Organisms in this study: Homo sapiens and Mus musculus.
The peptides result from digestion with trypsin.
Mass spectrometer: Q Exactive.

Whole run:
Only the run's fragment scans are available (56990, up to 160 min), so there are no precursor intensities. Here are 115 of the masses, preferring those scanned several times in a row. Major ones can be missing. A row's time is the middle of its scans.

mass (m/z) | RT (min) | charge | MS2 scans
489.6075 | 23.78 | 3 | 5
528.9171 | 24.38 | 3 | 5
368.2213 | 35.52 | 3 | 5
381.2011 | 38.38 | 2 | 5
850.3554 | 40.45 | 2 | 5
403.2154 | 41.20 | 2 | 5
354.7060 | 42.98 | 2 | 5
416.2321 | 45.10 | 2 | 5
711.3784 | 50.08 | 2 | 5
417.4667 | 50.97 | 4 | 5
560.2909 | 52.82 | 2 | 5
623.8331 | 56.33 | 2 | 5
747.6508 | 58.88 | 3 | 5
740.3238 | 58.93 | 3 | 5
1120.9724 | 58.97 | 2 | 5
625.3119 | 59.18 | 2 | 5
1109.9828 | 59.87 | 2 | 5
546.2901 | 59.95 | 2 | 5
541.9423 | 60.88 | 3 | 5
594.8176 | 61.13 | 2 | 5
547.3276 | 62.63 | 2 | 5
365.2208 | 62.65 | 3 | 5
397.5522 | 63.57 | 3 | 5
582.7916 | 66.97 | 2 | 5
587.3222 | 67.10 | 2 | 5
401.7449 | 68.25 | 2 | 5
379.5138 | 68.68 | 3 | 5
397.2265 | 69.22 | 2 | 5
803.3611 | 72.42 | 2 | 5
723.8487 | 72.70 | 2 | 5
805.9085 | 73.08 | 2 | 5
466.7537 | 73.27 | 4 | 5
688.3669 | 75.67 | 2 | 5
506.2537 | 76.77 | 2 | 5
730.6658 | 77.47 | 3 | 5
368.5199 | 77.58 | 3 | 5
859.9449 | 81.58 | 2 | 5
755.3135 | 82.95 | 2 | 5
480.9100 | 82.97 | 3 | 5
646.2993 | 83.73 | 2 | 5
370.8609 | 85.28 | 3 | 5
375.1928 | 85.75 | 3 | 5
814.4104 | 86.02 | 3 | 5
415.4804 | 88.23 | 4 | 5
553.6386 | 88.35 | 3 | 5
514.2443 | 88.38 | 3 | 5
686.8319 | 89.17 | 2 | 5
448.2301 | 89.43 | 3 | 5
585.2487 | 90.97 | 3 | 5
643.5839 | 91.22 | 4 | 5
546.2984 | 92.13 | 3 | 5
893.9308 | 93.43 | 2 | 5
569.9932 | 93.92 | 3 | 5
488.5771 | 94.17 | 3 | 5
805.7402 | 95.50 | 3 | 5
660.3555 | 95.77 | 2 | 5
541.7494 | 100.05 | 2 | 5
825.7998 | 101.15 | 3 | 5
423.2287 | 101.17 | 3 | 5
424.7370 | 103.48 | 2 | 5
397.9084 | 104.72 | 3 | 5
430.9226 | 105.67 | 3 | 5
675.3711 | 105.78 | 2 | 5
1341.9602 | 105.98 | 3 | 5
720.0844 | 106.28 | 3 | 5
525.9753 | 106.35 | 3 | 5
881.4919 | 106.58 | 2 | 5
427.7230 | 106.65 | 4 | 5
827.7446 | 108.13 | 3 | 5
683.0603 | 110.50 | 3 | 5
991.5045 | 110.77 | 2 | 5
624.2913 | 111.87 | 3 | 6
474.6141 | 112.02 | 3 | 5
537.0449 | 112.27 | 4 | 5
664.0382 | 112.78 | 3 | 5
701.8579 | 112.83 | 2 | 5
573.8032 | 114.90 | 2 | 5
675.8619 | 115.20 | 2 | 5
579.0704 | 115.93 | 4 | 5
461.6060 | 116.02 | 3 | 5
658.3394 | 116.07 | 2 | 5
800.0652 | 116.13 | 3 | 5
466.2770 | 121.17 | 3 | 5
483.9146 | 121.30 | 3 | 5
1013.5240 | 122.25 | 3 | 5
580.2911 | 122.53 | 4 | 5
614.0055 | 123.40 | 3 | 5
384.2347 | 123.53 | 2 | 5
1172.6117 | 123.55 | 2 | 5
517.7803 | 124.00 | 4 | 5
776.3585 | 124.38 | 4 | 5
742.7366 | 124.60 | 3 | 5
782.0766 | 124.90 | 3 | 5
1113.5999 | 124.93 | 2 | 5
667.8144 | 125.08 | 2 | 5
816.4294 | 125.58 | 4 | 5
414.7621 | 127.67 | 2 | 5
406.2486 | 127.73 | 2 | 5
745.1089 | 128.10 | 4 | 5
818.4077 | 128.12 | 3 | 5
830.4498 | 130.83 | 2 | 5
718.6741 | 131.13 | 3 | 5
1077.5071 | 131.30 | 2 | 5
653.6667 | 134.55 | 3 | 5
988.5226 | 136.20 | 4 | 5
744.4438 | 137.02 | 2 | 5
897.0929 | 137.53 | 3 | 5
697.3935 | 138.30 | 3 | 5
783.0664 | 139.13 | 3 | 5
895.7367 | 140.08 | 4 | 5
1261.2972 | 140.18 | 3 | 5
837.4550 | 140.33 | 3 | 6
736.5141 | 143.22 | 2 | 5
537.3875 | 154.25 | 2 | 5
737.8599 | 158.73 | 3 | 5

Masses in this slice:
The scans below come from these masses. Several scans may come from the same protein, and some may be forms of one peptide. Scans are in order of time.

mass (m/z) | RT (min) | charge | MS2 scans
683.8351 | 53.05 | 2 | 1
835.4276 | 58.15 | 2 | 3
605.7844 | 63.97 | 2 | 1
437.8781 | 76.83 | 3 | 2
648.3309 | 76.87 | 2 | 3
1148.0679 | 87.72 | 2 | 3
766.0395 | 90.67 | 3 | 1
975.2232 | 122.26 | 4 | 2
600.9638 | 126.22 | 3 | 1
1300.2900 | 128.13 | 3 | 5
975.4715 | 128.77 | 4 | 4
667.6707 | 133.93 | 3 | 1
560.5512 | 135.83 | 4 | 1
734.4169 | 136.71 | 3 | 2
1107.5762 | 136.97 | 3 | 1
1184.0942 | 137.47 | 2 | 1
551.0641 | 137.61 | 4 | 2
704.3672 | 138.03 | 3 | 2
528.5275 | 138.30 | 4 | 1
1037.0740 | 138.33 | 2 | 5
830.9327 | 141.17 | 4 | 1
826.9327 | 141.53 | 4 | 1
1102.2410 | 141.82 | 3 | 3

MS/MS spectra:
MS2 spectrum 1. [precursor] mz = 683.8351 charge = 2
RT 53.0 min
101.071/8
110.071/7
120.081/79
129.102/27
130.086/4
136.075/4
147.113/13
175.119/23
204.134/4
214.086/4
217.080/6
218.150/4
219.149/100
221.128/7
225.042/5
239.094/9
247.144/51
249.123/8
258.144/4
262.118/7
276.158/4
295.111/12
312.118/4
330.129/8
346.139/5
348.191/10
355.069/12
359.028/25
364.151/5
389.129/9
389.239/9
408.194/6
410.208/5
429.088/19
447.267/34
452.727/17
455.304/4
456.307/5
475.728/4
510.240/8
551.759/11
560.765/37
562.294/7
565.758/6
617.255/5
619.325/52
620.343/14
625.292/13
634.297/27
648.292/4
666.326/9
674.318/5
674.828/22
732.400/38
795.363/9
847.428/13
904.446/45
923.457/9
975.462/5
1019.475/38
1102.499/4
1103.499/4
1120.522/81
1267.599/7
Fragment ions:
- 175.12: y1
- 447.27: y4
- 562.29: y5
- 732.40: y7
- 847.43: y8
- 904.45: y9
- 452.73: y9^2
- 1019.48: y10
- 510.24: y10^2
- 1120.52: y11
- 560.77: y11^2
- 1267.60: y12
- 634.30: y12^2
- 247.14: b2
- 348.19: b3
- 1103.50: y11-NH3
- 551.76: y11-H2O^2
- 625.29: y12-H2O^2
- 617.26: b6-H2O
- 219.15: a2
- 674.83: prec-H2O^2
- 217.08: int TD
- 221.13: int FT-CO
- 249.12: int FT
- 346.14: int FTD-H2O
- 364.15: int FTD
- 389.13: int TDGD
- 120.08: immonium F
Interpretation: VFTDGDLGDSGKR
Estimated probability: 0.99
Protein: Clustered mitochondria protein homolog (CLUH, O75153)

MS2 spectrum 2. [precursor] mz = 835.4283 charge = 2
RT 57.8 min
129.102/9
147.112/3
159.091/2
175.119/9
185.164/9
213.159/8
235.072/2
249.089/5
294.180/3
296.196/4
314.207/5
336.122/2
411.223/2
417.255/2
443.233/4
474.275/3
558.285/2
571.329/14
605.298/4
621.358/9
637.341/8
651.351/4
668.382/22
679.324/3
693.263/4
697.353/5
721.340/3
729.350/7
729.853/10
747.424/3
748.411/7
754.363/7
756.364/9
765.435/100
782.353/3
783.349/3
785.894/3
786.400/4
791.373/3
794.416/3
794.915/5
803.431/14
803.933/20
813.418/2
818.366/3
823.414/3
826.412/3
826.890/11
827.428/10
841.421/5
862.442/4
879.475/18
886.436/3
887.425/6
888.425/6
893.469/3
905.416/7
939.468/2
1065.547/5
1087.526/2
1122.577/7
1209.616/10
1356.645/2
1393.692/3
Fragment ions:
- 147.11: y1
- 417.26: y3
- 474.28: y4
- 571.33: y5
- 668.38: y6
- 765.44: y7
- 879.48: y8
- 1065.55: y9
- 1122.58: y10
- 1209.62: y11
- 1356.65: y12
- 729.35: y13^2
- 785.89: y14^2
- 213.16: b2
- 314.21: b3
- 605.30: b6
- 791.37: b7
- 905.42: b8
- 129.10: y1-H2O
- 651.35: y6-NH3
- 748.41: y7-NH3
- 1393.69: y13-CH4SO
- 697.35: y13-CH4SO^2
- 296.20: b3-H2O
- 443.23: b4-H2O
- 841.42: b8-CH4SO
- 185.16: a2
- 803.43: prec-CH4SO^2
- 235.07: int M(ox)S
- 249.09: int TM(ox)
- 336.12: int TM(ox)S
- 159.09: immonium W
- 729.85: y13^2+i
- 786.40: y14^2+i
- 803.93: prec-CH4SO^2+i
Interpretation: VLTM(ox)SGWNPPPGNRK
Estimated probability: 0.99
Protein: Clustered mitochondria protein homolog (CLUH, O75153)

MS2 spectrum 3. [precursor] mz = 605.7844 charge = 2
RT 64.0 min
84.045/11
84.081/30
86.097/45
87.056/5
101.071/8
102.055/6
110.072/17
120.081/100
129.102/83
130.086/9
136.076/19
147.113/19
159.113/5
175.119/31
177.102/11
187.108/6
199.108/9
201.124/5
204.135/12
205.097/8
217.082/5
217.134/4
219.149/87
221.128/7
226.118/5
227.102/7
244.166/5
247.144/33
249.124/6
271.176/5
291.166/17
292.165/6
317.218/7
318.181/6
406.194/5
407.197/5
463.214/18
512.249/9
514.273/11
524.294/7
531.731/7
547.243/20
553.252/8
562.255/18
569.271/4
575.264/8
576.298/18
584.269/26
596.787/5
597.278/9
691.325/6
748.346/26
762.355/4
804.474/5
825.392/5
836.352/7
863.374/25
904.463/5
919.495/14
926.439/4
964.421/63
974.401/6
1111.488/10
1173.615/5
Relative to scan 1, this peptide measures about 156.10 Da lighter. The peaks in common include scan 1's b2. Moved by the same mass: that scan's y4 to 291.17 (y3 here), y5 to 406.19 (y4 here), y7 to 576.30 (y6 here), y8 to 691.33 (y7 here), y10 to 863.37 (y9 here).
Fragment ions:
- 147.11: y1
- 204.14: y2
- 291.17: y3
- 406.19: y4
- 576.30: y6
- 691.33: y7
- 863.37: y9
- 964.42: y10
- 1111.49: y11
- 247.14: b2
- 463.21: b4
- 748.35: b7
- 129.10: y1-H2O
- 130.09: y1-NH3
- 187.11: y2-NH3
- 547.24: y11-H2O^2
- 219.15: a2
- 217.08: int TD
- 221.13: int FT-CO
- 249.12: int FT
- 84.08: immonium K-NH3
- 86.10: immonium L/I
- 120.08: immonium F
Interpretation: VFTDGDLGDSGK
Estimated probability: 0.99
Protein: Clustered mitochondria protein homolog (CLUH, O75153)

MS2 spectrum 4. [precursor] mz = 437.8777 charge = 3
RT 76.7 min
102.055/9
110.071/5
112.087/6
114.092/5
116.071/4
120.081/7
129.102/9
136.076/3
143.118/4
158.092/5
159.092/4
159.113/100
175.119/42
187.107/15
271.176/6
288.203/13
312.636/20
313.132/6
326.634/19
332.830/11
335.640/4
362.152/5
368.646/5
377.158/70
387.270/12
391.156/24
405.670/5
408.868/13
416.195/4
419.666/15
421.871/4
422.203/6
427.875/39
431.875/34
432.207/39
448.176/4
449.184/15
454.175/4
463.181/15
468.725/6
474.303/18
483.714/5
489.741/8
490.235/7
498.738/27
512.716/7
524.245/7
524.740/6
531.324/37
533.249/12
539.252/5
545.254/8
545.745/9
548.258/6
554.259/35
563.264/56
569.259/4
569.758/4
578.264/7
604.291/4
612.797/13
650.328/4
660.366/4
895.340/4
Fragment ions:
- 175.12: y1
- 288.20: y2
- 387.27: y3
- 474.30: y4
- 531.32: y5
- 498.74: y9^2
- 332.83: y9^3
- 563.26: y10^2
- 612.80: y11^2
- 408.87: y11^3
- 187.11: b2
- 158.09: y1-NH3
- 271.18: y2-NH3
- 489.74: y9-H2O^2
- 554.26: y10-H2O^2
- 159.11: a2
- 431.88: prec-H2O^3
- 432.21: prec-NH3^3
- 102.06: immonium E
- 112.09: immonium R-NH3
Interpretation: SVEGLQEGSVLR plus a calcium ion in place of two protons (+37.947 Da), site not determined
Estimated probability: 0.90
Protein: Clustered mitochondria protein homolog (CLUH, O75153)

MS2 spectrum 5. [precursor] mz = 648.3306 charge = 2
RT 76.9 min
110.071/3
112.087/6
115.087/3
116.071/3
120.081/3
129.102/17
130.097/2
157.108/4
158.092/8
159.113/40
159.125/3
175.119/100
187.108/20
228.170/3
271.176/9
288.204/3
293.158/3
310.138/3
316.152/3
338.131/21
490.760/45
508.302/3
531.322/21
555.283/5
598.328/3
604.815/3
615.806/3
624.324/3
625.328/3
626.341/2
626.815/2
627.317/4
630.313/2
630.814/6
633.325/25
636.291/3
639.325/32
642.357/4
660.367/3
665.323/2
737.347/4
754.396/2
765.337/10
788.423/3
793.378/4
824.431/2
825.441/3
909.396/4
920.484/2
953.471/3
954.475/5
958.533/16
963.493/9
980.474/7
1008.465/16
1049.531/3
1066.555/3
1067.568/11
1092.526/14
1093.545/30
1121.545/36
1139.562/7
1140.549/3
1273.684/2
Relative to scan 4, this peptide measures about 15.96 Da lighter. Shared peaks include that scan's b2, y1, y2 and y5. Moved by the same mass, divided by the ion's charge: that scan's y10^2 to 555.28, y11^2 to 604.82.
Fragment ions:
- 175.12: y1
- 288.20: y2
- 531.32: y5
- 660.37: y6
- 788.42: y7
- 958.53: y9
- 555.28: y10^2
- 604.82: y11^2
- 187.11: b2
- 338.13: b3
- 636.29: b6
- 765.34: b7
- 909.40: b9
- 1008.47: b10
- 1121.55: b11
- 157.11: y1-H2O
- 158.09: y1-NH3
- 271.18: y2-NH3
- 642.36: y6-H2O
- 1092.53: y10-NH3
- 159.11: a2
- 310.14: a3
- 737.35: a7
- 1093.55: a11
- 639.33: prec-H2O^2
- 112.09: immonium R-NH3
Interpretation: SVEGLQEGSVLR with a sodium ion in place of a proton (+21.982 Da); the site is not settled
Estimated probability: 0.90
Protein: Clustered mitochondria protein homolog (CLUH, O75153)

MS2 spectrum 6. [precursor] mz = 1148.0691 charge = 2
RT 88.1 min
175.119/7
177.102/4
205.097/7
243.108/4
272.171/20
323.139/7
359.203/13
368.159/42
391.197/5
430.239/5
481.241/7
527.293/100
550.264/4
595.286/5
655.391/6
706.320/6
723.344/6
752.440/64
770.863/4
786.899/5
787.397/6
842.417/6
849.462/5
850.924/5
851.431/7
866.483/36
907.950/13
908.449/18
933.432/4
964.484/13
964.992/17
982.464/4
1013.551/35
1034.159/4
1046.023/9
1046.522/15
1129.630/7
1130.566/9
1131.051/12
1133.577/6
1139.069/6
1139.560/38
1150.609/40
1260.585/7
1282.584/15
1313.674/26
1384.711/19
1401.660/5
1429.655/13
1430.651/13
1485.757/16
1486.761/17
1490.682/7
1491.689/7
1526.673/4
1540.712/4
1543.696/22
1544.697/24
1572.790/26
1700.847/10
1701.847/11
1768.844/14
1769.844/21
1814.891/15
Fragment ions:
- 175.12: y1
- 272.17: y2
- 359.20: y3
- 430.24: y4
- 527.29: y5
- 655.39: y6
- 752.44: y7
- 866.48: y8
- 1013.55: y9
- 1150.61: y10
- 1313.67: y11
- 1384.71: y12
- 1485.76: y13
- 1572.79: y14
- 786.90: y14^2
- 1700.85: y15
- 850.92: y15^2
- 1814.89: y16
- 907.95: y16^2
- 964.48: y17^2
- 1046.02: y18^2
- 205.10: b2
- 368.16: b3
- 481.24: b4
- 595.29: b5
- 723.34: b6
- 982.46: b9
- 1282.58: b11
- 1429.66: b12
- 1543.70: b13
- 1768.84: b15
- 849.46: y8-NH3
- 1133.58: y10-NH3
- 842.42: y15-NH3^2
- 706.32: b6-NH3
- 1526.67: b13-NH3
- 177.10: a2
- 1401.66: a12
- 1139.07: prec-H2O^2
- 1139.56: prec-NH3^2
- 243.11: int NQ
- 391.20: int YLN
- 787.40: y14^2+i
- 851.43: y15^2+i
- 908.45: y16^2+i
- 964.99: y17^2+i
- 1046.52: y18^2+i
- 1430.65: b12+i
- 1486.76: y13+i
- 1544.70: b13+i
- 1701.85: y15+i
- 1769.84: b15+i
Interpretation: GFYLNQSTAYHFNPKPASPR
Estimated probability: 0.99
Protein: Clustered mitochondria protein homolog (CLUH, O75153)

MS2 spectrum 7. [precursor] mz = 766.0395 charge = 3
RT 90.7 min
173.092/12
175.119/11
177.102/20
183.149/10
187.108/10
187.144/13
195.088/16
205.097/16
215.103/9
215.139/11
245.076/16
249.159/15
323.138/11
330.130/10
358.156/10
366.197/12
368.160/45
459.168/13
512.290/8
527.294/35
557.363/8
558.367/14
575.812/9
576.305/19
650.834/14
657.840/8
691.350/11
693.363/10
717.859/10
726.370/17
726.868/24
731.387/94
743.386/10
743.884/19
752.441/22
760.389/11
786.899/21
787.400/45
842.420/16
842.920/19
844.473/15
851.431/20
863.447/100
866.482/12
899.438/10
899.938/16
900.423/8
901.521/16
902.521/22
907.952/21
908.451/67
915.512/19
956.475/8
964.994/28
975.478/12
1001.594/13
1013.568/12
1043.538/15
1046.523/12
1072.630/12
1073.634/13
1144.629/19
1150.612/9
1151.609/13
Fragment ions: none
Interpretation: unassigned

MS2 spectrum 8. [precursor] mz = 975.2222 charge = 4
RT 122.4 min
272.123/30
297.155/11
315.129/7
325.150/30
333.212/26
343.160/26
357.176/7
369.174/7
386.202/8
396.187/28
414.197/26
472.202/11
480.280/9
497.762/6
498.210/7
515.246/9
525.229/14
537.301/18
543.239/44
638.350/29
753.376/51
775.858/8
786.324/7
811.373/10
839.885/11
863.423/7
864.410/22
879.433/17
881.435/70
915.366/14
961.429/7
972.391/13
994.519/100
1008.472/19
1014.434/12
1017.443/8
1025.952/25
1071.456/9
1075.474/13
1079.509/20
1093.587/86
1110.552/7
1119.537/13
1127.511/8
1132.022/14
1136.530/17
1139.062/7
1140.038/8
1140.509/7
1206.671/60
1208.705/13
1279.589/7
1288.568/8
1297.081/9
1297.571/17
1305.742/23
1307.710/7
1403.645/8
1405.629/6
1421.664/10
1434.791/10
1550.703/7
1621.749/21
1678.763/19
Fragment ions:
- 333.21: y3
- 480.28: y4
- 537.30: y5
- 638.35: y6
- 753.38: y7
- 881.44: y8
- 994.52: y9
- 497.76: y9^2
- 1093.59: y10
- 1206.67: y11
- 1305.74: y12
- 1434.79: y13
- 1110.55: y21^2
- 1139.06: y22^2
- 272.12: b3
- 343.16: b4
- 414.20: b5
- 543.24: b6
- 1136.53: b11
- 1421.66: b14
- 1550.70: b15
- 775.86: b15^2
- 1621.75: b16
- 811.37: b16^2
- 1678.76: b17
- 839.89: b17^2
- 863.42: y8-H2O
- 864.41: y8-NH3
- 325.15: b4-H2O
- 396.19: b5-H2O
- 525.23: b6-H2O
- 1403.65: b14-H2O
- 386.20: a5
- 515.25: a6
- 315.13: int GQE
- 357.18: int QEV
- 369.17: int AAEP
Interpretation: EAAAAEPPRENGLDEAGPGDETTGQEVIVIQDTGFSVK
Estimated probability: 0.99
Protein: Clustered mitochondria protein homolog (CLUH, O75153)

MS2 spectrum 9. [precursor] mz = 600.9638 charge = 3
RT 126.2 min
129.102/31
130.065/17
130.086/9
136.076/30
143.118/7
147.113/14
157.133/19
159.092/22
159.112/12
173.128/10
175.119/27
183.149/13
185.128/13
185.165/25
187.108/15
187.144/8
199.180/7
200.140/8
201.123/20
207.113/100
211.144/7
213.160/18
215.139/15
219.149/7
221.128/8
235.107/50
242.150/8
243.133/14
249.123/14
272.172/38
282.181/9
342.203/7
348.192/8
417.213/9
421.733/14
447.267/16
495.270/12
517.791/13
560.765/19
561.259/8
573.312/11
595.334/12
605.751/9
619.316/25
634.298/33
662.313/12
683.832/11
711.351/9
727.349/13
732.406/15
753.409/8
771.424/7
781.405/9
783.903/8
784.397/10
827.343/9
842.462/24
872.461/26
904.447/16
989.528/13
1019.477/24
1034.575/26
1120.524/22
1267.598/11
Against scan 1, this peptide measures about 434.21 Da heavier. Recurring here: that scan's y4, y7, y9, y10, y11, y11^2, y12 and y12^2. Moved by the same mass, divided by the ion's charge: that scan's y10^2 to 727.35 (y14^2 here).
Fragment ions:
- 175.12: y1
- 447.27: y4
- 619.32: y6
- 732.41: y7
- 904.45: y9
- 1019.48: y10
- 1120.52: y11
- 560.77: y11^2
- 1267.60: y12
- 634.30: y12^2
- 683.83: y13^2
- 727.35: y14^2
- 235.11: b2
- 348.19: b3
- 417.21: b4-H2O
- 207.11: a2
Interpretation: SFLSVFTDGDLGDSGKR
Estimated probability: 0.99
Protein: Clustered mitochondria protein homolog (CLUH, O75153)

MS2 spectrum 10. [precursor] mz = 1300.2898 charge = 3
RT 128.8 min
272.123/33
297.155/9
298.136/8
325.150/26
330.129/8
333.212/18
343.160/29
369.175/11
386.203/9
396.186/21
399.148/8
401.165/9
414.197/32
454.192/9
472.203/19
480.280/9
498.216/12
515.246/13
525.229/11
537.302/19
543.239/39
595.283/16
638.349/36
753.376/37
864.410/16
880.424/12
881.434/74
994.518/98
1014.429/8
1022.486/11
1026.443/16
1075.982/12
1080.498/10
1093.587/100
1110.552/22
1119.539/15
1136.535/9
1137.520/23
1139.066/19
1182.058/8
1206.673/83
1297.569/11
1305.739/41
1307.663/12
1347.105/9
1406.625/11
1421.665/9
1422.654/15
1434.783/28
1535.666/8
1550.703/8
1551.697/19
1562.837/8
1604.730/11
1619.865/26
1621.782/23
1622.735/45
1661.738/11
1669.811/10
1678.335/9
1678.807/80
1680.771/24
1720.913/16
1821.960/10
Against scan 8, the neutral mass is about 0.99 Da heavier. Shared peaks include that scan's y8, y9, y10, y11, y12, y13, y21^2 and y22^2. Moved by the same mass: scan 8's b11 to 1137.52, b14 to 1422.65, b15 to 1551.70, b16 to 1622.74.
Fragment ions:
- 333.21: y3
- 480.28: y4
- 537.30: y5
- 638.35: y6
- 753.38: y7
- 881.43: y8
- 994.52: y9
- 1093.59: y10
- 1206.67: y11
- 1305.74: y12
- 1434.78: y13
- 1562.84: y14
- 1619.87: y15
- 1720.91: y16
- 1821.96: y17
- 1110.55: y21^2
- 1139.07: y22^2
- 1678.81: y32^2
- 272.12: b3
- 343.16: b4
- 414.20: b5
- 543.24: b6
- 1022.49: b10
- 1137.52: b11
- 1422.65: b14
- 1551.70: b15
- 1622.74: b16
- 1297.57: b26^2
- 1347.11: b27^2
- 864.41: y8-NH3
- 1621.78: y31-NH3^2
- 1669.81: y32-H2O^2
- 325.15: b4-H2O
- 396.19: b5-H2O
- 525.23: b6-H2O
- 1604.73: b16-H2O
- 1661.74: b17-H2O
- 386.20: a5
- 515.25: a6
- 298.14: int AEP
- 369.18: int AAEP
- 399.15: int PGDE
- 401.17: int N(deam)GLD
- 595.28: int PPREN(deam)
Interpretation: EAAAAEPPREN(deam)GLDEAGPGDETTGQEVIVIQDTGFSVK
Estimated probability: 0.95
Protein: Clustered mitochondria protein homolog (CLUH, O75153)

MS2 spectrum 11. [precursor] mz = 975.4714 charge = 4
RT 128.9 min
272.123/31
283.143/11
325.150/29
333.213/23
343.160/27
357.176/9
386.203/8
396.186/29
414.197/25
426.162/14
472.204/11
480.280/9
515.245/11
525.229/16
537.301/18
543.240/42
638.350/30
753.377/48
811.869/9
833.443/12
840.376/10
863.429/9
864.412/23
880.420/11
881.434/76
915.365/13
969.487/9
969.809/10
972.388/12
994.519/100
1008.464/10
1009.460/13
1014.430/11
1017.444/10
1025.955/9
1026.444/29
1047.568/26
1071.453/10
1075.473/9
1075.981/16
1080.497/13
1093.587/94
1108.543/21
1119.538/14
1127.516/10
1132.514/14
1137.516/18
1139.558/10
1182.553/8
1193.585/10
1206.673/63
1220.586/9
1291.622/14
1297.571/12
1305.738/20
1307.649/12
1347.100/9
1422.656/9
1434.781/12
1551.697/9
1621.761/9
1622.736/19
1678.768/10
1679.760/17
Same neutral mass as scan 10, in a different charge state and at about the same time. Recurring here: that scan's y6, y7, y8, y9, y10, y11, y12 and y13.
Fragment ions:
- 333.21: y3
- 480.28: y4
- 537.30: y5
- 638.35: y6
- 753.38: y7
- 881.43: y8
- 994.52: y9
- 1093.59: y10
- 1206.67: y11
- 1305.74: y12
- 1434.78: y13
- 1119.54: y32^3
- 272.12: b3
- 343.16: b4
- 414.20: b5
- 543.24: b6
- 1137.52: b11
- 1422.66: b14
- 1551.70: b15
- 1622.74: b16
- 811.87: b16^2
- 1679.76: b17
- 840.38: b17^2
- 1347.10: b27^2
- 863.43: y8-H2O
- 864.41: y8-NH3
- 1621.76: y31-NH3^2
- 325.15: b4-H2O
- 396.19: b5-H2O
- 525.23: b6-H2O
- 386.20: a5
- 515.25: a6
- 357.18: int QEV
Interpretation: EAAAAEPPREN(deam)GLDEAGPGDETTGQEVIVIQDTGFSVK
Estimated probability: 0.90
Protein: Clustered mitochondria protein homolog (CLUH, O75153)

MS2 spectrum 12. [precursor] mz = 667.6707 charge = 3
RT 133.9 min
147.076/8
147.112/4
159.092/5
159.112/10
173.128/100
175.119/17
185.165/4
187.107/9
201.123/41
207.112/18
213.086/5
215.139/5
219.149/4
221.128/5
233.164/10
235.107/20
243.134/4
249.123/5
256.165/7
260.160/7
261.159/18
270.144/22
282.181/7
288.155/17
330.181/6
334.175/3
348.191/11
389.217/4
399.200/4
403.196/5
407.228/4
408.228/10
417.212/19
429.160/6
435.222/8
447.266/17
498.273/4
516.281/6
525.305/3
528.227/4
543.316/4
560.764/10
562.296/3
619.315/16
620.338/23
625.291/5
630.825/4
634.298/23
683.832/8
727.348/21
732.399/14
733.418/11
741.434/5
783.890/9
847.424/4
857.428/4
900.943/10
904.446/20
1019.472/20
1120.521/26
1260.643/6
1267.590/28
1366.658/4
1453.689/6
Relative to scan 9, this peptide measures about 200.12 Da heavier. The peaks in common include that scan's y9, y10, y11, y11^2, y12, y12^2, y13^2 and y14^2. Shifted by that mass: scan 9's b2 to 435.22 (b4 here).
Fragment ions:
- 175.12: y1
- 447.27: y4
- 562.30: y5
- 619.32: y6
- 732.40: y7
- 847.42: y8
- 904.45: y9
- 1019.47: y10
- 1120.52: y11
- 560.76: y11^2
- 1267.59: y12
- 634.30: y12^2
- 1366.66: y13
- 683.83: y13^2
- 1453.69: y14
- 727.35: y14^2
- 783.89: y15^2
- 857.43: y16^2
- 900.94: y17^2
- 201.12: b2
- 288.16: b3
- 435.22: b4
- 625.29: y12-H2O^2
- 270.14: b3-H2O
- 417.21: b4-H2O
- 173.13: a2
- 260.16: a3
- 407.23: a4
- 159.11: int SV-CO
- 187.11: int SV
- 207.11: int SF-CO
- 221.13: int FT-CO
- 233.16: int FL-CO
- 235.11: int SF
- 249.12: int FT
- 261.16: int FL
- 330.18: int LSF-H2O
- 334.18: int SVF
- 348.19: int LSF
Interpretation: SLSFLSVFTDGDLGDSGKR
Estimated probability: 0.99
Protein: Clustered mitochondria protein homolog (CLUH, O75153)

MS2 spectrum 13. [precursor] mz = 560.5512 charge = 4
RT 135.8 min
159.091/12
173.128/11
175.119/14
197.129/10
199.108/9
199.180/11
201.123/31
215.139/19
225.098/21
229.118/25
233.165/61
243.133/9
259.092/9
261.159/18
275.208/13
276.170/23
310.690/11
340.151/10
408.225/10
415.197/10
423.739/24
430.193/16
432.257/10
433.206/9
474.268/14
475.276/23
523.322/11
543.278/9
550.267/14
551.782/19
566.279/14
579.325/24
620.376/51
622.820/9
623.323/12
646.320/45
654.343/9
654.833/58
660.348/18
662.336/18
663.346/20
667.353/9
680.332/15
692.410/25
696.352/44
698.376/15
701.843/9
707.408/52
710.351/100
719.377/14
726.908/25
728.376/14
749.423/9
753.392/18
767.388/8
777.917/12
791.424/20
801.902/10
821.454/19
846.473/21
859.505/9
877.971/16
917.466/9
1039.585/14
Fragment ions:
- 275.21: y2
- 523.32: y4
- 620.38: y5
- 310.69: y5^2
- 707.41: y6
- 728.38: y12^2
- 777.92: y13^2
- 877.97: y15^2
- 660.35: y17^3
- 261.16: b2
- 243.13: b4^2
- 646.32: b11^2
- 710.35: b12^2
- 719.38: y12-H2O^2
- 667.35: b6-H2O
- 701.84: b12-NH3^2
- 801.90: b14-NH3^2
- 233.17: a2
- 433.21: int SPTF
- 474.27: int PTFK
Interpretation: FLSHSLVELLNQISPTFKK plus a calcium ion in place of two protons (+37.947 Da), site not determined
Estimated probability: 0.90
Protein: Clustered mitochondria protein homolog (CLUH, O75153)

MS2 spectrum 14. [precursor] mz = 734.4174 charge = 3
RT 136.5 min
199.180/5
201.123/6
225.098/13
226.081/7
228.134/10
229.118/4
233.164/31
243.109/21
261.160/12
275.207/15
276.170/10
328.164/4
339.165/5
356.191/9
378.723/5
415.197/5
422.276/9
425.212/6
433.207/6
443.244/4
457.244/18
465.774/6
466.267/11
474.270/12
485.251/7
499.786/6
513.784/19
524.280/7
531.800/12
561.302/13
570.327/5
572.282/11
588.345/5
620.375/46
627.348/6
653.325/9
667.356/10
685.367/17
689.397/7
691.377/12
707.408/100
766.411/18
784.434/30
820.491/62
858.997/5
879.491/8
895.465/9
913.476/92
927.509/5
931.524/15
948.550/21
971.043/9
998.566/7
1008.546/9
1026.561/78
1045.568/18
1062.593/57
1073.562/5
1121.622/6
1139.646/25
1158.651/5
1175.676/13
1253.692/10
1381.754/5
Compared with scan 13, this peptide measures about 37.95 Da lighter. Recurring here: that scan's b2, y2, y5 and y6. Moved by the same mass, divided by the ion's charge: that scan's b11^2 to 627.35, b12^2 to 691.38, y15^2 to 859.00.
Fragment ions:
- 275.21: y2
- 422.28: y3
- 620.38: y5
- 707.41: y6
- 820.49: y7
- 948.55: y8
- 1062.59: y9
- 531.80: y9^2
- 1175.68: y10
- 588.35: y10^2
- 859.00: y15^2
- 971.04: y17^2
- 261.16: b2
- 485.25: b4
- 572.28: b5
- 685.37: b6
- 784.43: b7
- 913.48: b8
- 457.24: b8^2
- 1026.56: b9
- 513.78: b9^2
- 1139.65: b10
- 570.33: b10^2
- 1253.69: b11
- 627.35: b11^2
- 1381.75: b12
- 691.38: b12^2
- 689.40: y6-H2O
- 931.52: y8-NH3
- 465.77: y8-H2O^2
- 466.27: y8-NH3^2
- 1045.57: y9-NH3
- 1158.65: y10-NH3
- 667.36: b6-H2O
- 895.47: b8-H2O
- 1008.55: b9-H2O
- 233.16: a2
- 998.57: a9
- 201.12: int LS
- 225.10: int SH
- 228.13: int LN
- 229.12: int VE
- 243.11: int NQ
- 276.17: int FK
- 356.19: int LNQ
- 425.21: int LSHS
- 433.21: int SPTF
- 474.27: int PTFK
Interpretation: FLSHSLVELLNQISPTFKK
Estimated probability: 0.99
Protein: Clustered mitochondria protein homolog (CLUH, O75153)

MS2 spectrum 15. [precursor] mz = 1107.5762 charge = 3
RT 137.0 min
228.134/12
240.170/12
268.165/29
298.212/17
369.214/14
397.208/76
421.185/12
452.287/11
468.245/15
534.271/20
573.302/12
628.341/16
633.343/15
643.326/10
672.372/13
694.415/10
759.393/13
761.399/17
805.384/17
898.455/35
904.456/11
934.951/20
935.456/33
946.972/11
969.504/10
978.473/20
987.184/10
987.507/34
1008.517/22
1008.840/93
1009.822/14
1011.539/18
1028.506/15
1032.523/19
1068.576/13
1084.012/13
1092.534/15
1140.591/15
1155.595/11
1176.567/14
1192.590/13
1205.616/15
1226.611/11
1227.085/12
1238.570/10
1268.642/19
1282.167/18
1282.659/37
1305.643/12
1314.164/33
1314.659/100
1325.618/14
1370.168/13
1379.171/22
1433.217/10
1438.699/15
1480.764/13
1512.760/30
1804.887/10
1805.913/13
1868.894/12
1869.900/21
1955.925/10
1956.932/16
Fragment ions:
- 421.19: y3
- 534.27: y4
- 633.34: y5
- 761.40: y6
- 898.46: y7
- 1011.54: y8
- 1140.59: y9
- 1268.64: y10
- 1868.89: y15
- 934.95: y15^2
- 1955.93: y16
- 978.47: y16^2
- 1314.16: y22^2
- 298.21: b3
- 452.29: b5
- 694.42: b7
- 1305.64: y22-NH3^2
- 1370.17: y23-NH3^2
- 268.17: int PGI
- 397.21: int PGIE
- 573.30: int PFSLQ
- 672.37: int PFSLQV
- 935.46: y15^2+i
- 1314.66: y22^2+i
- 1869.90: y15+i
- 1956.93: y16+i
Interpretation: ILAPGIEPFSLQVSPQEM(ox)VQEIHQVLMDR
Estimated probability: 0.90
Protein: Clustered mitochondria protein homolog (CLUH, O75153)

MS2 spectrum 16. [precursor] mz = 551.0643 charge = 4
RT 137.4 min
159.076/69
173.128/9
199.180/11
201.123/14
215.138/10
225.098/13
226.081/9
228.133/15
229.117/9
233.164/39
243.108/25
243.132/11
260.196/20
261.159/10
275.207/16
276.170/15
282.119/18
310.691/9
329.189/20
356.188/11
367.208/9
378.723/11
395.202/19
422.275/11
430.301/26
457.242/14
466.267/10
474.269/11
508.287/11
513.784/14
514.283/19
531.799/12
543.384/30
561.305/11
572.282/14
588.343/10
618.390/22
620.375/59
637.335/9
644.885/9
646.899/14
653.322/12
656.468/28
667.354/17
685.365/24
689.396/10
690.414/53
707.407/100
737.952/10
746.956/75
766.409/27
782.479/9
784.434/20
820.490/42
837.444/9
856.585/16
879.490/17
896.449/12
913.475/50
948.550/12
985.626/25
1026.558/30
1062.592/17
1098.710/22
The same neutral mass as scan 14, at another charge. Recurring here: scan 14's y3, y5, y6, y7, y8, y9, y9^2 and y10^2.
Fragment ions:
- 275.21: y2
- 422.28: y3
- 620.38: y5
- 310.69: y5^2
- 707.41: y6
- 820.49: y7
- 948.55: y8
- 1062.59: y9
- 531.80: y9^2
- 588.34: y10^2
- 644.89: y11^2
- 261.16: b2
- 572.28: b5
- 685.37: b6
- 784.43: b7
- 913.48: b8
- 457.24: b8^2
- 1026.56: b9
- 513.78: b9^2
- 689.40: y6-H2O
- 466.27: y8-NH3^2
- 667.35: b6-H2O
- 233.16: a2
- 173.13: int LS-CO
- 201.12: int LS
- 215.14: int EL-CO
- 225.10: int SH
- 228.13: int LN
- 229.12: int VE
- 243.11: int NQ
- 243.13: int EL
- 276.17: int FK
- 474.27: int PTFK
Interpretation: FLSHSLVELLNQISPTFKK
Estimated probability: 0.99
Protein: Clustered mitochondria protein homolog (CLUH, O75153)

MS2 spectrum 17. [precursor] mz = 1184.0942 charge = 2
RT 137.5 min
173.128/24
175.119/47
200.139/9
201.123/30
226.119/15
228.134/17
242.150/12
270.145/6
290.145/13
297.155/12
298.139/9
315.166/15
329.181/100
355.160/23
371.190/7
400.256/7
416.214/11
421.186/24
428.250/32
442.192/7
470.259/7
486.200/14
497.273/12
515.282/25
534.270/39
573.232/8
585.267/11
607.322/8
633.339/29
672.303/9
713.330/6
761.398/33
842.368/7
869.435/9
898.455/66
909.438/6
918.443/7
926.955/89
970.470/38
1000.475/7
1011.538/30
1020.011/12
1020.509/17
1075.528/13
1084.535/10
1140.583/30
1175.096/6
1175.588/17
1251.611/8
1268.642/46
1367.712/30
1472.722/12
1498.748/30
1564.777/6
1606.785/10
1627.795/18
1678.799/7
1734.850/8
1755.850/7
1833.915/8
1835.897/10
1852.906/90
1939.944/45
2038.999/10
Compared with scan 15, the neutral mass is about 953.53 Da lighter. Recurring here: that scan's y3, y4, y5, y6, y7, y8, y9 and y10.
Fragment ions:
- 175.12: y1
- 290.15: y2
- 421.19: y3
- 534.27: y4
- 633.34: y5
- 761.40: y6
- 898.46: y7
- 1011.54: y8
- 1140.58: y9
- 1268.64: y10
- 1367.71: y11
- 1498.75: y12
- 1627.80: y13
- 1755.85: y14
- 1852.91: y15
- 926.96: y15^2
- 1939.94: y16
- 970.47: y16^2
- 2039.00: y17
- 1020.01: y17^2
- 201.12: b2
- 329.18: b3
- 428.25: b4
- 515.28: b5
- 869.44: b8
- 1000.48: b9
- 1606.79: b14
- 1734.85: b15
- 1833.92: b16
- 1251.61: y10-NH3
- 918.44: y15-NH3^2
- 1075.53: y18-NH3^2
- 497.27: b5-H2O
- 173.13: a2
- 400.26: a4
- 1175.10: prec-H2O^2
- 1175.59: prec-NH3^2
- 200.14: int QV-CO
- 226.12: int PQ
- 228.13: int QV
- 242.15: int LQ
- 297.16: int QVS-H2O
- 315.17: int QVS
- 355.16: int PQE
- 371.19: int QEI
- 442.19: int SPQE
- 470.26: int VQEI
- 486.20: int PQEM
- 585.27: int PQEMV
- 713.33: int PQEMVQ
- 1020.51: y17^2+i
Interpretation: SLQVSPQEMVQEIHQVLMDR
Estimated probability: 0.99
Protein: Clustered mitochondria protein homolog (CLUH, O75153)

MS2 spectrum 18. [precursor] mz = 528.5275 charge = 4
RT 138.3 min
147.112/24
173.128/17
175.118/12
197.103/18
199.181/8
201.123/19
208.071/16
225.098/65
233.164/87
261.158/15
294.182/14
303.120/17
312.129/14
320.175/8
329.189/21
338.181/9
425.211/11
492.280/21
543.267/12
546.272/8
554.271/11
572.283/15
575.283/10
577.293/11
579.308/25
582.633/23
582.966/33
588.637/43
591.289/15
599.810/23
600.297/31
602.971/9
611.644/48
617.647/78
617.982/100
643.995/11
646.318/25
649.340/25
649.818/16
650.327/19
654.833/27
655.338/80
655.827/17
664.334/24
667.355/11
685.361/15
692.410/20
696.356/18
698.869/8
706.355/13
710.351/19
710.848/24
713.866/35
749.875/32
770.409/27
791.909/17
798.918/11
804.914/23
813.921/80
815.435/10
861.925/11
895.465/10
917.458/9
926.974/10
Fragment ions: none
Interpretation: unidentified

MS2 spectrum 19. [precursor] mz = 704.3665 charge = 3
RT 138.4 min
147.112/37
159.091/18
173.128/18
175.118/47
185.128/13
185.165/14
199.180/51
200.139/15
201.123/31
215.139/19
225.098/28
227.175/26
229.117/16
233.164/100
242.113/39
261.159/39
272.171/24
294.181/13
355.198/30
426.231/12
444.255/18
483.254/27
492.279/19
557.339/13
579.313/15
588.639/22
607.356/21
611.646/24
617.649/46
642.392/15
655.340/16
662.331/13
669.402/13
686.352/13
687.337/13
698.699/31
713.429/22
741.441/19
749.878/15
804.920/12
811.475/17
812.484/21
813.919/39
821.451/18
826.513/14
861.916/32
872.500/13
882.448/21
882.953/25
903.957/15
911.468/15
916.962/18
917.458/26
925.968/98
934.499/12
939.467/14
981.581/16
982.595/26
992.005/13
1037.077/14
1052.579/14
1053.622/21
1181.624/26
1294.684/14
Fragment ions:
- 147.11: y1
- 294.18: y2
- 492.28: y4
- 579.31: y5
- 934.50: y8
- 813.92: y14^2
- 882.45: y15^2
- 588.64: y15^3
- 925.97: y16^2
- 617.65: y16^3
- 655.34: y17^3
- 261.16: b2
- 804.92: y14-H2O^2
- 916.96: y16-H2O^2
- 233.16: a2
- 426.23: int QISP
- 882.95: y15^2+i
- 917.46: y16-H2O^2+i
Interpretation: FLSHSLVELLNQISPTFK with a calcium ion in place of two protons (+37.947 Da); the site is not settled
Estimated probability: 0.40
Protein: Clustered mitochondria protein homolog (CLUH, O75153), if the peptide is right

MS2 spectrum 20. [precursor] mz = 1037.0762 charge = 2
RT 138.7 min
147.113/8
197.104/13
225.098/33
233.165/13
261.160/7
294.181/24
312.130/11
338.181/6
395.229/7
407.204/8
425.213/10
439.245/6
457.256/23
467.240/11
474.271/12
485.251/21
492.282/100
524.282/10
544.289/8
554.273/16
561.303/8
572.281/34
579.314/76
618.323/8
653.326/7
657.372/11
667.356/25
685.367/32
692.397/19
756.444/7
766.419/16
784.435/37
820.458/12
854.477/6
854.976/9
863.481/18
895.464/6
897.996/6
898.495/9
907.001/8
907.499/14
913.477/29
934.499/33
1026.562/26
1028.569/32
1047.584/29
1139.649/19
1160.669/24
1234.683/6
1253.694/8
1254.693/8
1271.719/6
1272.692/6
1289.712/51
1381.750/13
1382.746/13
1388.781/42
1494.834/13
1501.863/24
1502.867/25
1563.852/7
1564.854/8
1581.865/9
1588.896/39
Against scan 16, the neutral mass is about 128.09 Da lighter. The peaks in common include scan 16's b2, b5, b6, b7, b8 and b9. Shifted by that mass: scan 16's y2 to 147.11 (y1 here), y3 to 294.18 (y2 here), y5 to 492.28 (y4 here), y6 to 579.31 (y5 here), y7 to 692.40 (y6 here).
Fragment ions:
- 147.11: y1
- 294.18: y2
- 395.23: y3
- 492.28: y4
- 579.31: y5
- 692.40: y6
- 820.46: y7
- 934.50: y8
- 1047.58: y9
- 1160.67: y10
- 1289.71: y11
- 1388.78: y12
- 1501.86: y13
- 1588.90: y14
- 863.48: y15^2
- 907.00: y16^2
- 261.16: b2
- 485.25: b4
- 572.28: b5
- 685.37: b6
- 784.44: b7
- 913.48: b8
- 1026.56: b9
- 1139.65: b10
- 1253.69: b11
- 1381.75: b12
- 1494.83: b13
- 1581.87: b14
- 474.27: y4-H2O
- 561.30: y5-H2O
- 1272.69: y11-NH3
- 854.48: y15-H2O^2
- 854.98: y15-NH3^2
- 898.00: y16-H2O^2
- 467.24: b4-H2O
- 554.27: b5-H2O
- 667.36: b6-H2O
- 766.42: b7-H2O
- 895.46: b8-H2O
- 1563.85: b14-H2O
- 233.17: a2
- 457.26: a4
- 544.29: a5
- 657.37: a6
- 756.44: a7
- 1028.57: prec-NH3^2
- 197.10: int SH-CO
- 225.10: int SH
- 312.13: int SHS
- 338.18: int LSH
- 425.21: int LSHS
- 898.50: y16-H2O^2+i
- 907.50: y16^2+i
- 1254.69: b11+i
- 1382.75: b12+i
- 1502.87: y13+i
- 1564.85: b14-H2O+i
Interpretation: FLSHSLVELLNQISPTFK
Estimated probability: 0.99
Protein: Clustered mitochondria protein homolog (CLUH, O75153)

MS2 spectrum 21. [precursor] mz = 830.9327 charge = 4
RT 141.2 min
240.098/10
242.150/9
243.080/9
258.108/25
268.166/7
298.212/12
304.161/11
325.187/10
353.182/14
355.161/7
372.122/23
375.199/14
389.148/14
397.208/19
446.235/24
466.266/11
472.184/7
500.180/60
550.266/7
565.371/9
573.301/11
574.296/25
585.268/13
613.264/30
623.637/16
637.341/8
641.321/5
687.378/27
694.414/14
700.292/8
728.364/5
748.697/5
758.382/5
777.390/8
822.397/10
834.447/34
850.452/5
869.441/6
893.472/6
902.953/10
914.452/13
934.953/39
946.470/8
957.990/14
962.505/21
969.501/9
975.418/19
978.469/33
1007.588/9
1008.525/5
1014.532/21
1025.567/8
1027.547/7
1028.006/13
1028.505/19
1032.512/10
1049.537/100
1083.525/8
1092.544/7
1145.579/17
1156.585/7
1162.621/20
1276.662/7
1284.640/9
Same neutral mass as scan 15, at another charge, but 4 min later. A modification may sit on another residue here, which would move the fragments between the two sites. Shared peaks include scan 15's b3, b7, y15^2 and y16^2.
Fragment ions:
- 550.27: y4
- 777.39: y6
- 914.45: y7
- 1027.55: y8
- 1156.59: y9
- 1284.64: y10
- 822.40: y13^2
- 934.95: y15^2
- 623.64: y15^3
- 978.47: y16^2
- 1028.01: y17^2
- 728.36: y18^3
- 298.21: b3
- 565.37: b6
- 694.41: b7
- 1025.57: b10
- 850.45: y7-CH4SO
- 902.95: y15-CH4SO^2
- 946.47: y16-CH4SO^2
- 1083.53: y18-NH3^2
- 268.17: int PGI
- 355.16: int PQE
- 389.15: int QEM
- 397.21: int PGIE
- 573.30: int PFSLQ
- 585.27: int PQEMV
- 1028.51: y17^2+i
Interpretation: ILAPGIEPFSLQVSPQEMVQEIHQVLM(ox)DR
Estimated probability: 0.99
Protein: Clustered mitochondria protein homolog (CLUH, O75153)

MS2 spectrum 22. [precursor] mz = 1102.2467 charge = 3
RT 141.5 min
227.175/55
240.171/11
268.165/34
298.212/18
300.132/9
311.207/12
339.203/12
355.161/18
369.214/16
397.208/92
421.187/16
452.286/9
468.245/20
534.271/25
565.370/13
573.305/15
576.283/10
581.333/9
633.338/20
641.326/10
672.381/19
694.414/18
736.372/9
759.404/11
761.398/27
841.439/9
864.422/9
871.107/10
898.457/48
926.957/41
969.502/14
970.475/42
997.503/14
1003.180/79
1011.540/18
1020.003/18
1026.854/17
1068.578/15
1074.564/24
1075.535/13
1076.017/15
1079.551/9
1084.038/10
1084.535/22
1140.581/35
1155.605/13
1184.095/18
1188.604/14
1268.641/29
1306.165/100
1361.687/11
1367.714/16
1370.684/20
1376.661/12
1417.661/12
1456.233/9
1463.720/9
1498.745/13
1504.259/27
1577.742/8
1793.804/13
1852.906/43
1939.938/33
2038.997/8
Relative to scan 21, this peptide measures about 15.98 Da lighter. Shared peaks include that scan's b3, b6 and b7. Shifted by that mass: that scan's y4 to 534.27, y6 to 761.40, y7 to 898.46, y9 to 1140.58, y10 to 1268.64.
Fragment ions:
- 421.19: y3
- 534.27: y4
- 633.34: y5
- 761.40: y6
- 898.46: y7
- 1011.54: y8
- 1140.58: y9
- 1268.64: y10
- 1367.71: y11
- 1498.75: y12
- 1852.91: y15
- 926.96: y15^2
- 1939.94: y16
- 970.48: y16^2
- 2039.00: y17
- 1020.00: y17^2
- 1084.04: y18^2
- 1184.10: y20^2
- 1306.17: y22^2
- 1370.68: y23^2
- 1504.26: y26^2
- 1026.85: y27^3
- 227.18: b2
- 298.21: b3
- 452.29: b5
- 565.37: b6
- 694.41: b7
- 268.17: int PGI
- 339.20: int LAPG
- 355.16: int PQE
- 397.21: int PGIE
- 573.31: int PFSLQ
- 641.33: int PGIEPF
- 1084.54: y18^2+i
Interpretation: ILAPGIEPFSLQVSPQEMVQEIHQVLMDR
Estimated probability: 0.90
Protein: Clustered mitochondria protein homolog (CLUH, O75153)

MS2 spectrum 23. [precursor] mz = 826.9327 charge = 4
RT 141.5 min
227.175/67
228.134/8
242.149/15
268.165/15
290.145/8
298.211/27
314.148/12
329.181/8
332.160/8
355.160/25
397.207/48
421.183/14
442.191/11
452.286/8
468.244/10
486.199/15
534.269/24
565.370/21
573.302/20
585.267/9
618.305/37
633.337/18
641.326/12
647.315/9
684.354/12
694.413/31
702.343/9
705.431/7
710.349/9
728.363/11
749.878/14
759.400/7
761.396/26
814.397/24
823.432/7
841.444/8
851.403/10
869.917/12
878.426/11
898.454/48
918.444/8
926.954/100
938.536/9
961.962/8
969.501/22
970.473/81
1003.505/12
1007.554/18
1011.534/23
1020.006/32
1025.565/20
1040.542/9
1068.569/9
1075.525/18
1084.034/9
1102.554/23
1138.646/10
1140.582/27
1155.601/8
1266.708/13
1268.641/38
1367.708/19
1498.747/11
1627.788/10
Same neutral mass as scan 22, in a different charge state and at about the same time. Shared peaks include scan 22's y9, y10, y11, y12, y15^2, y16^2, y17^2 and y18^2.
Fragment ions:
- 290.15: y2
- 421.18: y3
- 534.27: y4
- 633.34: y5
- 761.40: y6
- 898.45: y7
- 1011.53: y8
- 1140.58: y9
- 1268.64: y10
- 1367.71: y11
- 684.35: y11^2
- 1498.75: y12
- 749.88: y12^2
- 1627.79: y13
- 814.40: y13^2
- 878.43: y14^2
- 926.95: y15^2
- 618.31: y15^3
- 970.47: y16^2
- 647.32: y16^3
- 1020.01: y17^2
- 1084.03: y18^2
- 227.18: b2
- 298.21: b3
- 452.29: b5
- 565.37: b6
- 694.41: b7
- 938.54: b9
- 1025.57: b10
- 1138.65: b11
- 1266.71: b12
- 869.92: y14-NH3^2
- 918.44: y15-NH3^2
- 961.96: y16-NH3^2
- 1075.53: y18-NH3^2
- 1007.55: b10-H2O
- 228.13: int QV
- 242.15: int LQ
- 268.17: int PGI
- 314.15: int PFS-H2O
- 329.18: int SLQ
- 332.16: int PFS
- 355.16: int PQE
- 397.21: int PGIE
- 442.19: int SPQE
- 486.20: int PQEM
- 573.30: int PFSLQ
- 585.27: int PQEMV
- 641.33: int PGIEPF
Interpretation: ILAPGIEPFSLQVSPQEMVQEIHQVLMDR
Estimated probability: 0.99
Protein: Clustered mitochondria protein homolog (CLUH, O75153)

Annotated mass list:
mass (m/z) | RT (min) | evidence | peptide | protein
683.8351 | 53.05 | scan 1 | VFTDGDLGDSGKR | CLUH
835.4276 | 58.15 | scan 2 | VLTM(ox)SGWNPPPGNRK | CLUH
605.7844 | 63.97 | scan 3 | VFTDGDLGDSGK | CLUH
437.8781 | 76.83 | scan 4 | SVEGLQEGSVLR, carrying a calcium ion in place of two protons (+37.947 Da) at an undetermined site | CLUH
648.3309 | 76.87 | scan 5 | SVEGLQEGSVLR + a sodium ion in place of a proton (+21.982 Da) (site open) | CLUH
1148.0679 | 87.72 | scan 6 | GFYLNQSTAYHFNPKPASPR | CLUH
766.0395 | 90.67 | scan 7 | unknown | -
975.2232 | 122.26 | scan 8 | EAAAAEPPRENGLDEAGPGDETTGQEVIVIQDTGFSVK | CLUH
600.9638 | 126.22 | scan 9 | SFLSVFTDGDLGDSGKR | CLUH
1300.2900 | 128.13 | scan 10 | EAAAAEPPREN(deam)GLDEAGPGDETTGQEVIVIQDTGFSVK | CLUH
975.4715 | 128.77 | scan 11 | EAAAAEPPREN(deam)GLDEAGPGDETTGQEVIVIQDTGFSVK | CLUH
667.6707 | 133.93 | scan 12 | SLSFLSVFTDGDLGDSGKR | CLUH
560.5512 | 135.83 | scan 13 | FLSHSLVELLNQISPTFKK + a calcium ion in place of two protons (+37.947 Da) (site open) | CLUH
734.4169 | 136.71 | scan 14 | FLSHSLVELLNQISPTFKK | CLUH
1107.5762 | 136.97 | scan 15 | ILAPGIEPFSLQVSPQEM(ox)VQEIHQVLMDR | CLUH
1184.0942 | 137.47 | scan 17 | SLQVSPQEMVQEIHQVLMDR | CLUH
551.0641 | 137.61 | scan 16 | FLSHSLVELLNQISPTFKK | CLUH
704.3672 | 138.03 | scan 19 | FLSHSLVELLNQISPTFK and a calcium ion in place of two protons (+37.947 Da), position not fixed by the fragments (only a guess) | CLUH, if the peptide is right
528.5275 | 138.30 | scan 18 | unknown | -
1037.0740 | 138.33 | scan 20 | FLSHSLVELLNQISPTFK | CLUH
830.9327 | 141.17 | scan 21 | ILAPGIEPFSLQVSPQEMVQEIHQVLM(ox)DR | CLUH
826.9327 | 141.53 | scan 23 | ILAPGIEPFSLQVSPQEMVQEIHQVLMDR | CLUH
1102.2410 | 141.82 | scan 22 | ILAPGIEPFSLQVSPQEMVQEIHQVLMDR | CLUH

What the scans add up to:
- Scans 1, 2, 3, 4, 5, 6, 8, 9, 10, 11, 12, 13, 14, 15, 16, 17, 20, 21, 22 and 23: 12 peptides of Clustered mitochondria protein homolog (CLUH, O75153). These scans cover residues 14-80, 106-117, 155-173, 217-231 and 257-295 of its 1309 residues. Scan 19 may belong here too.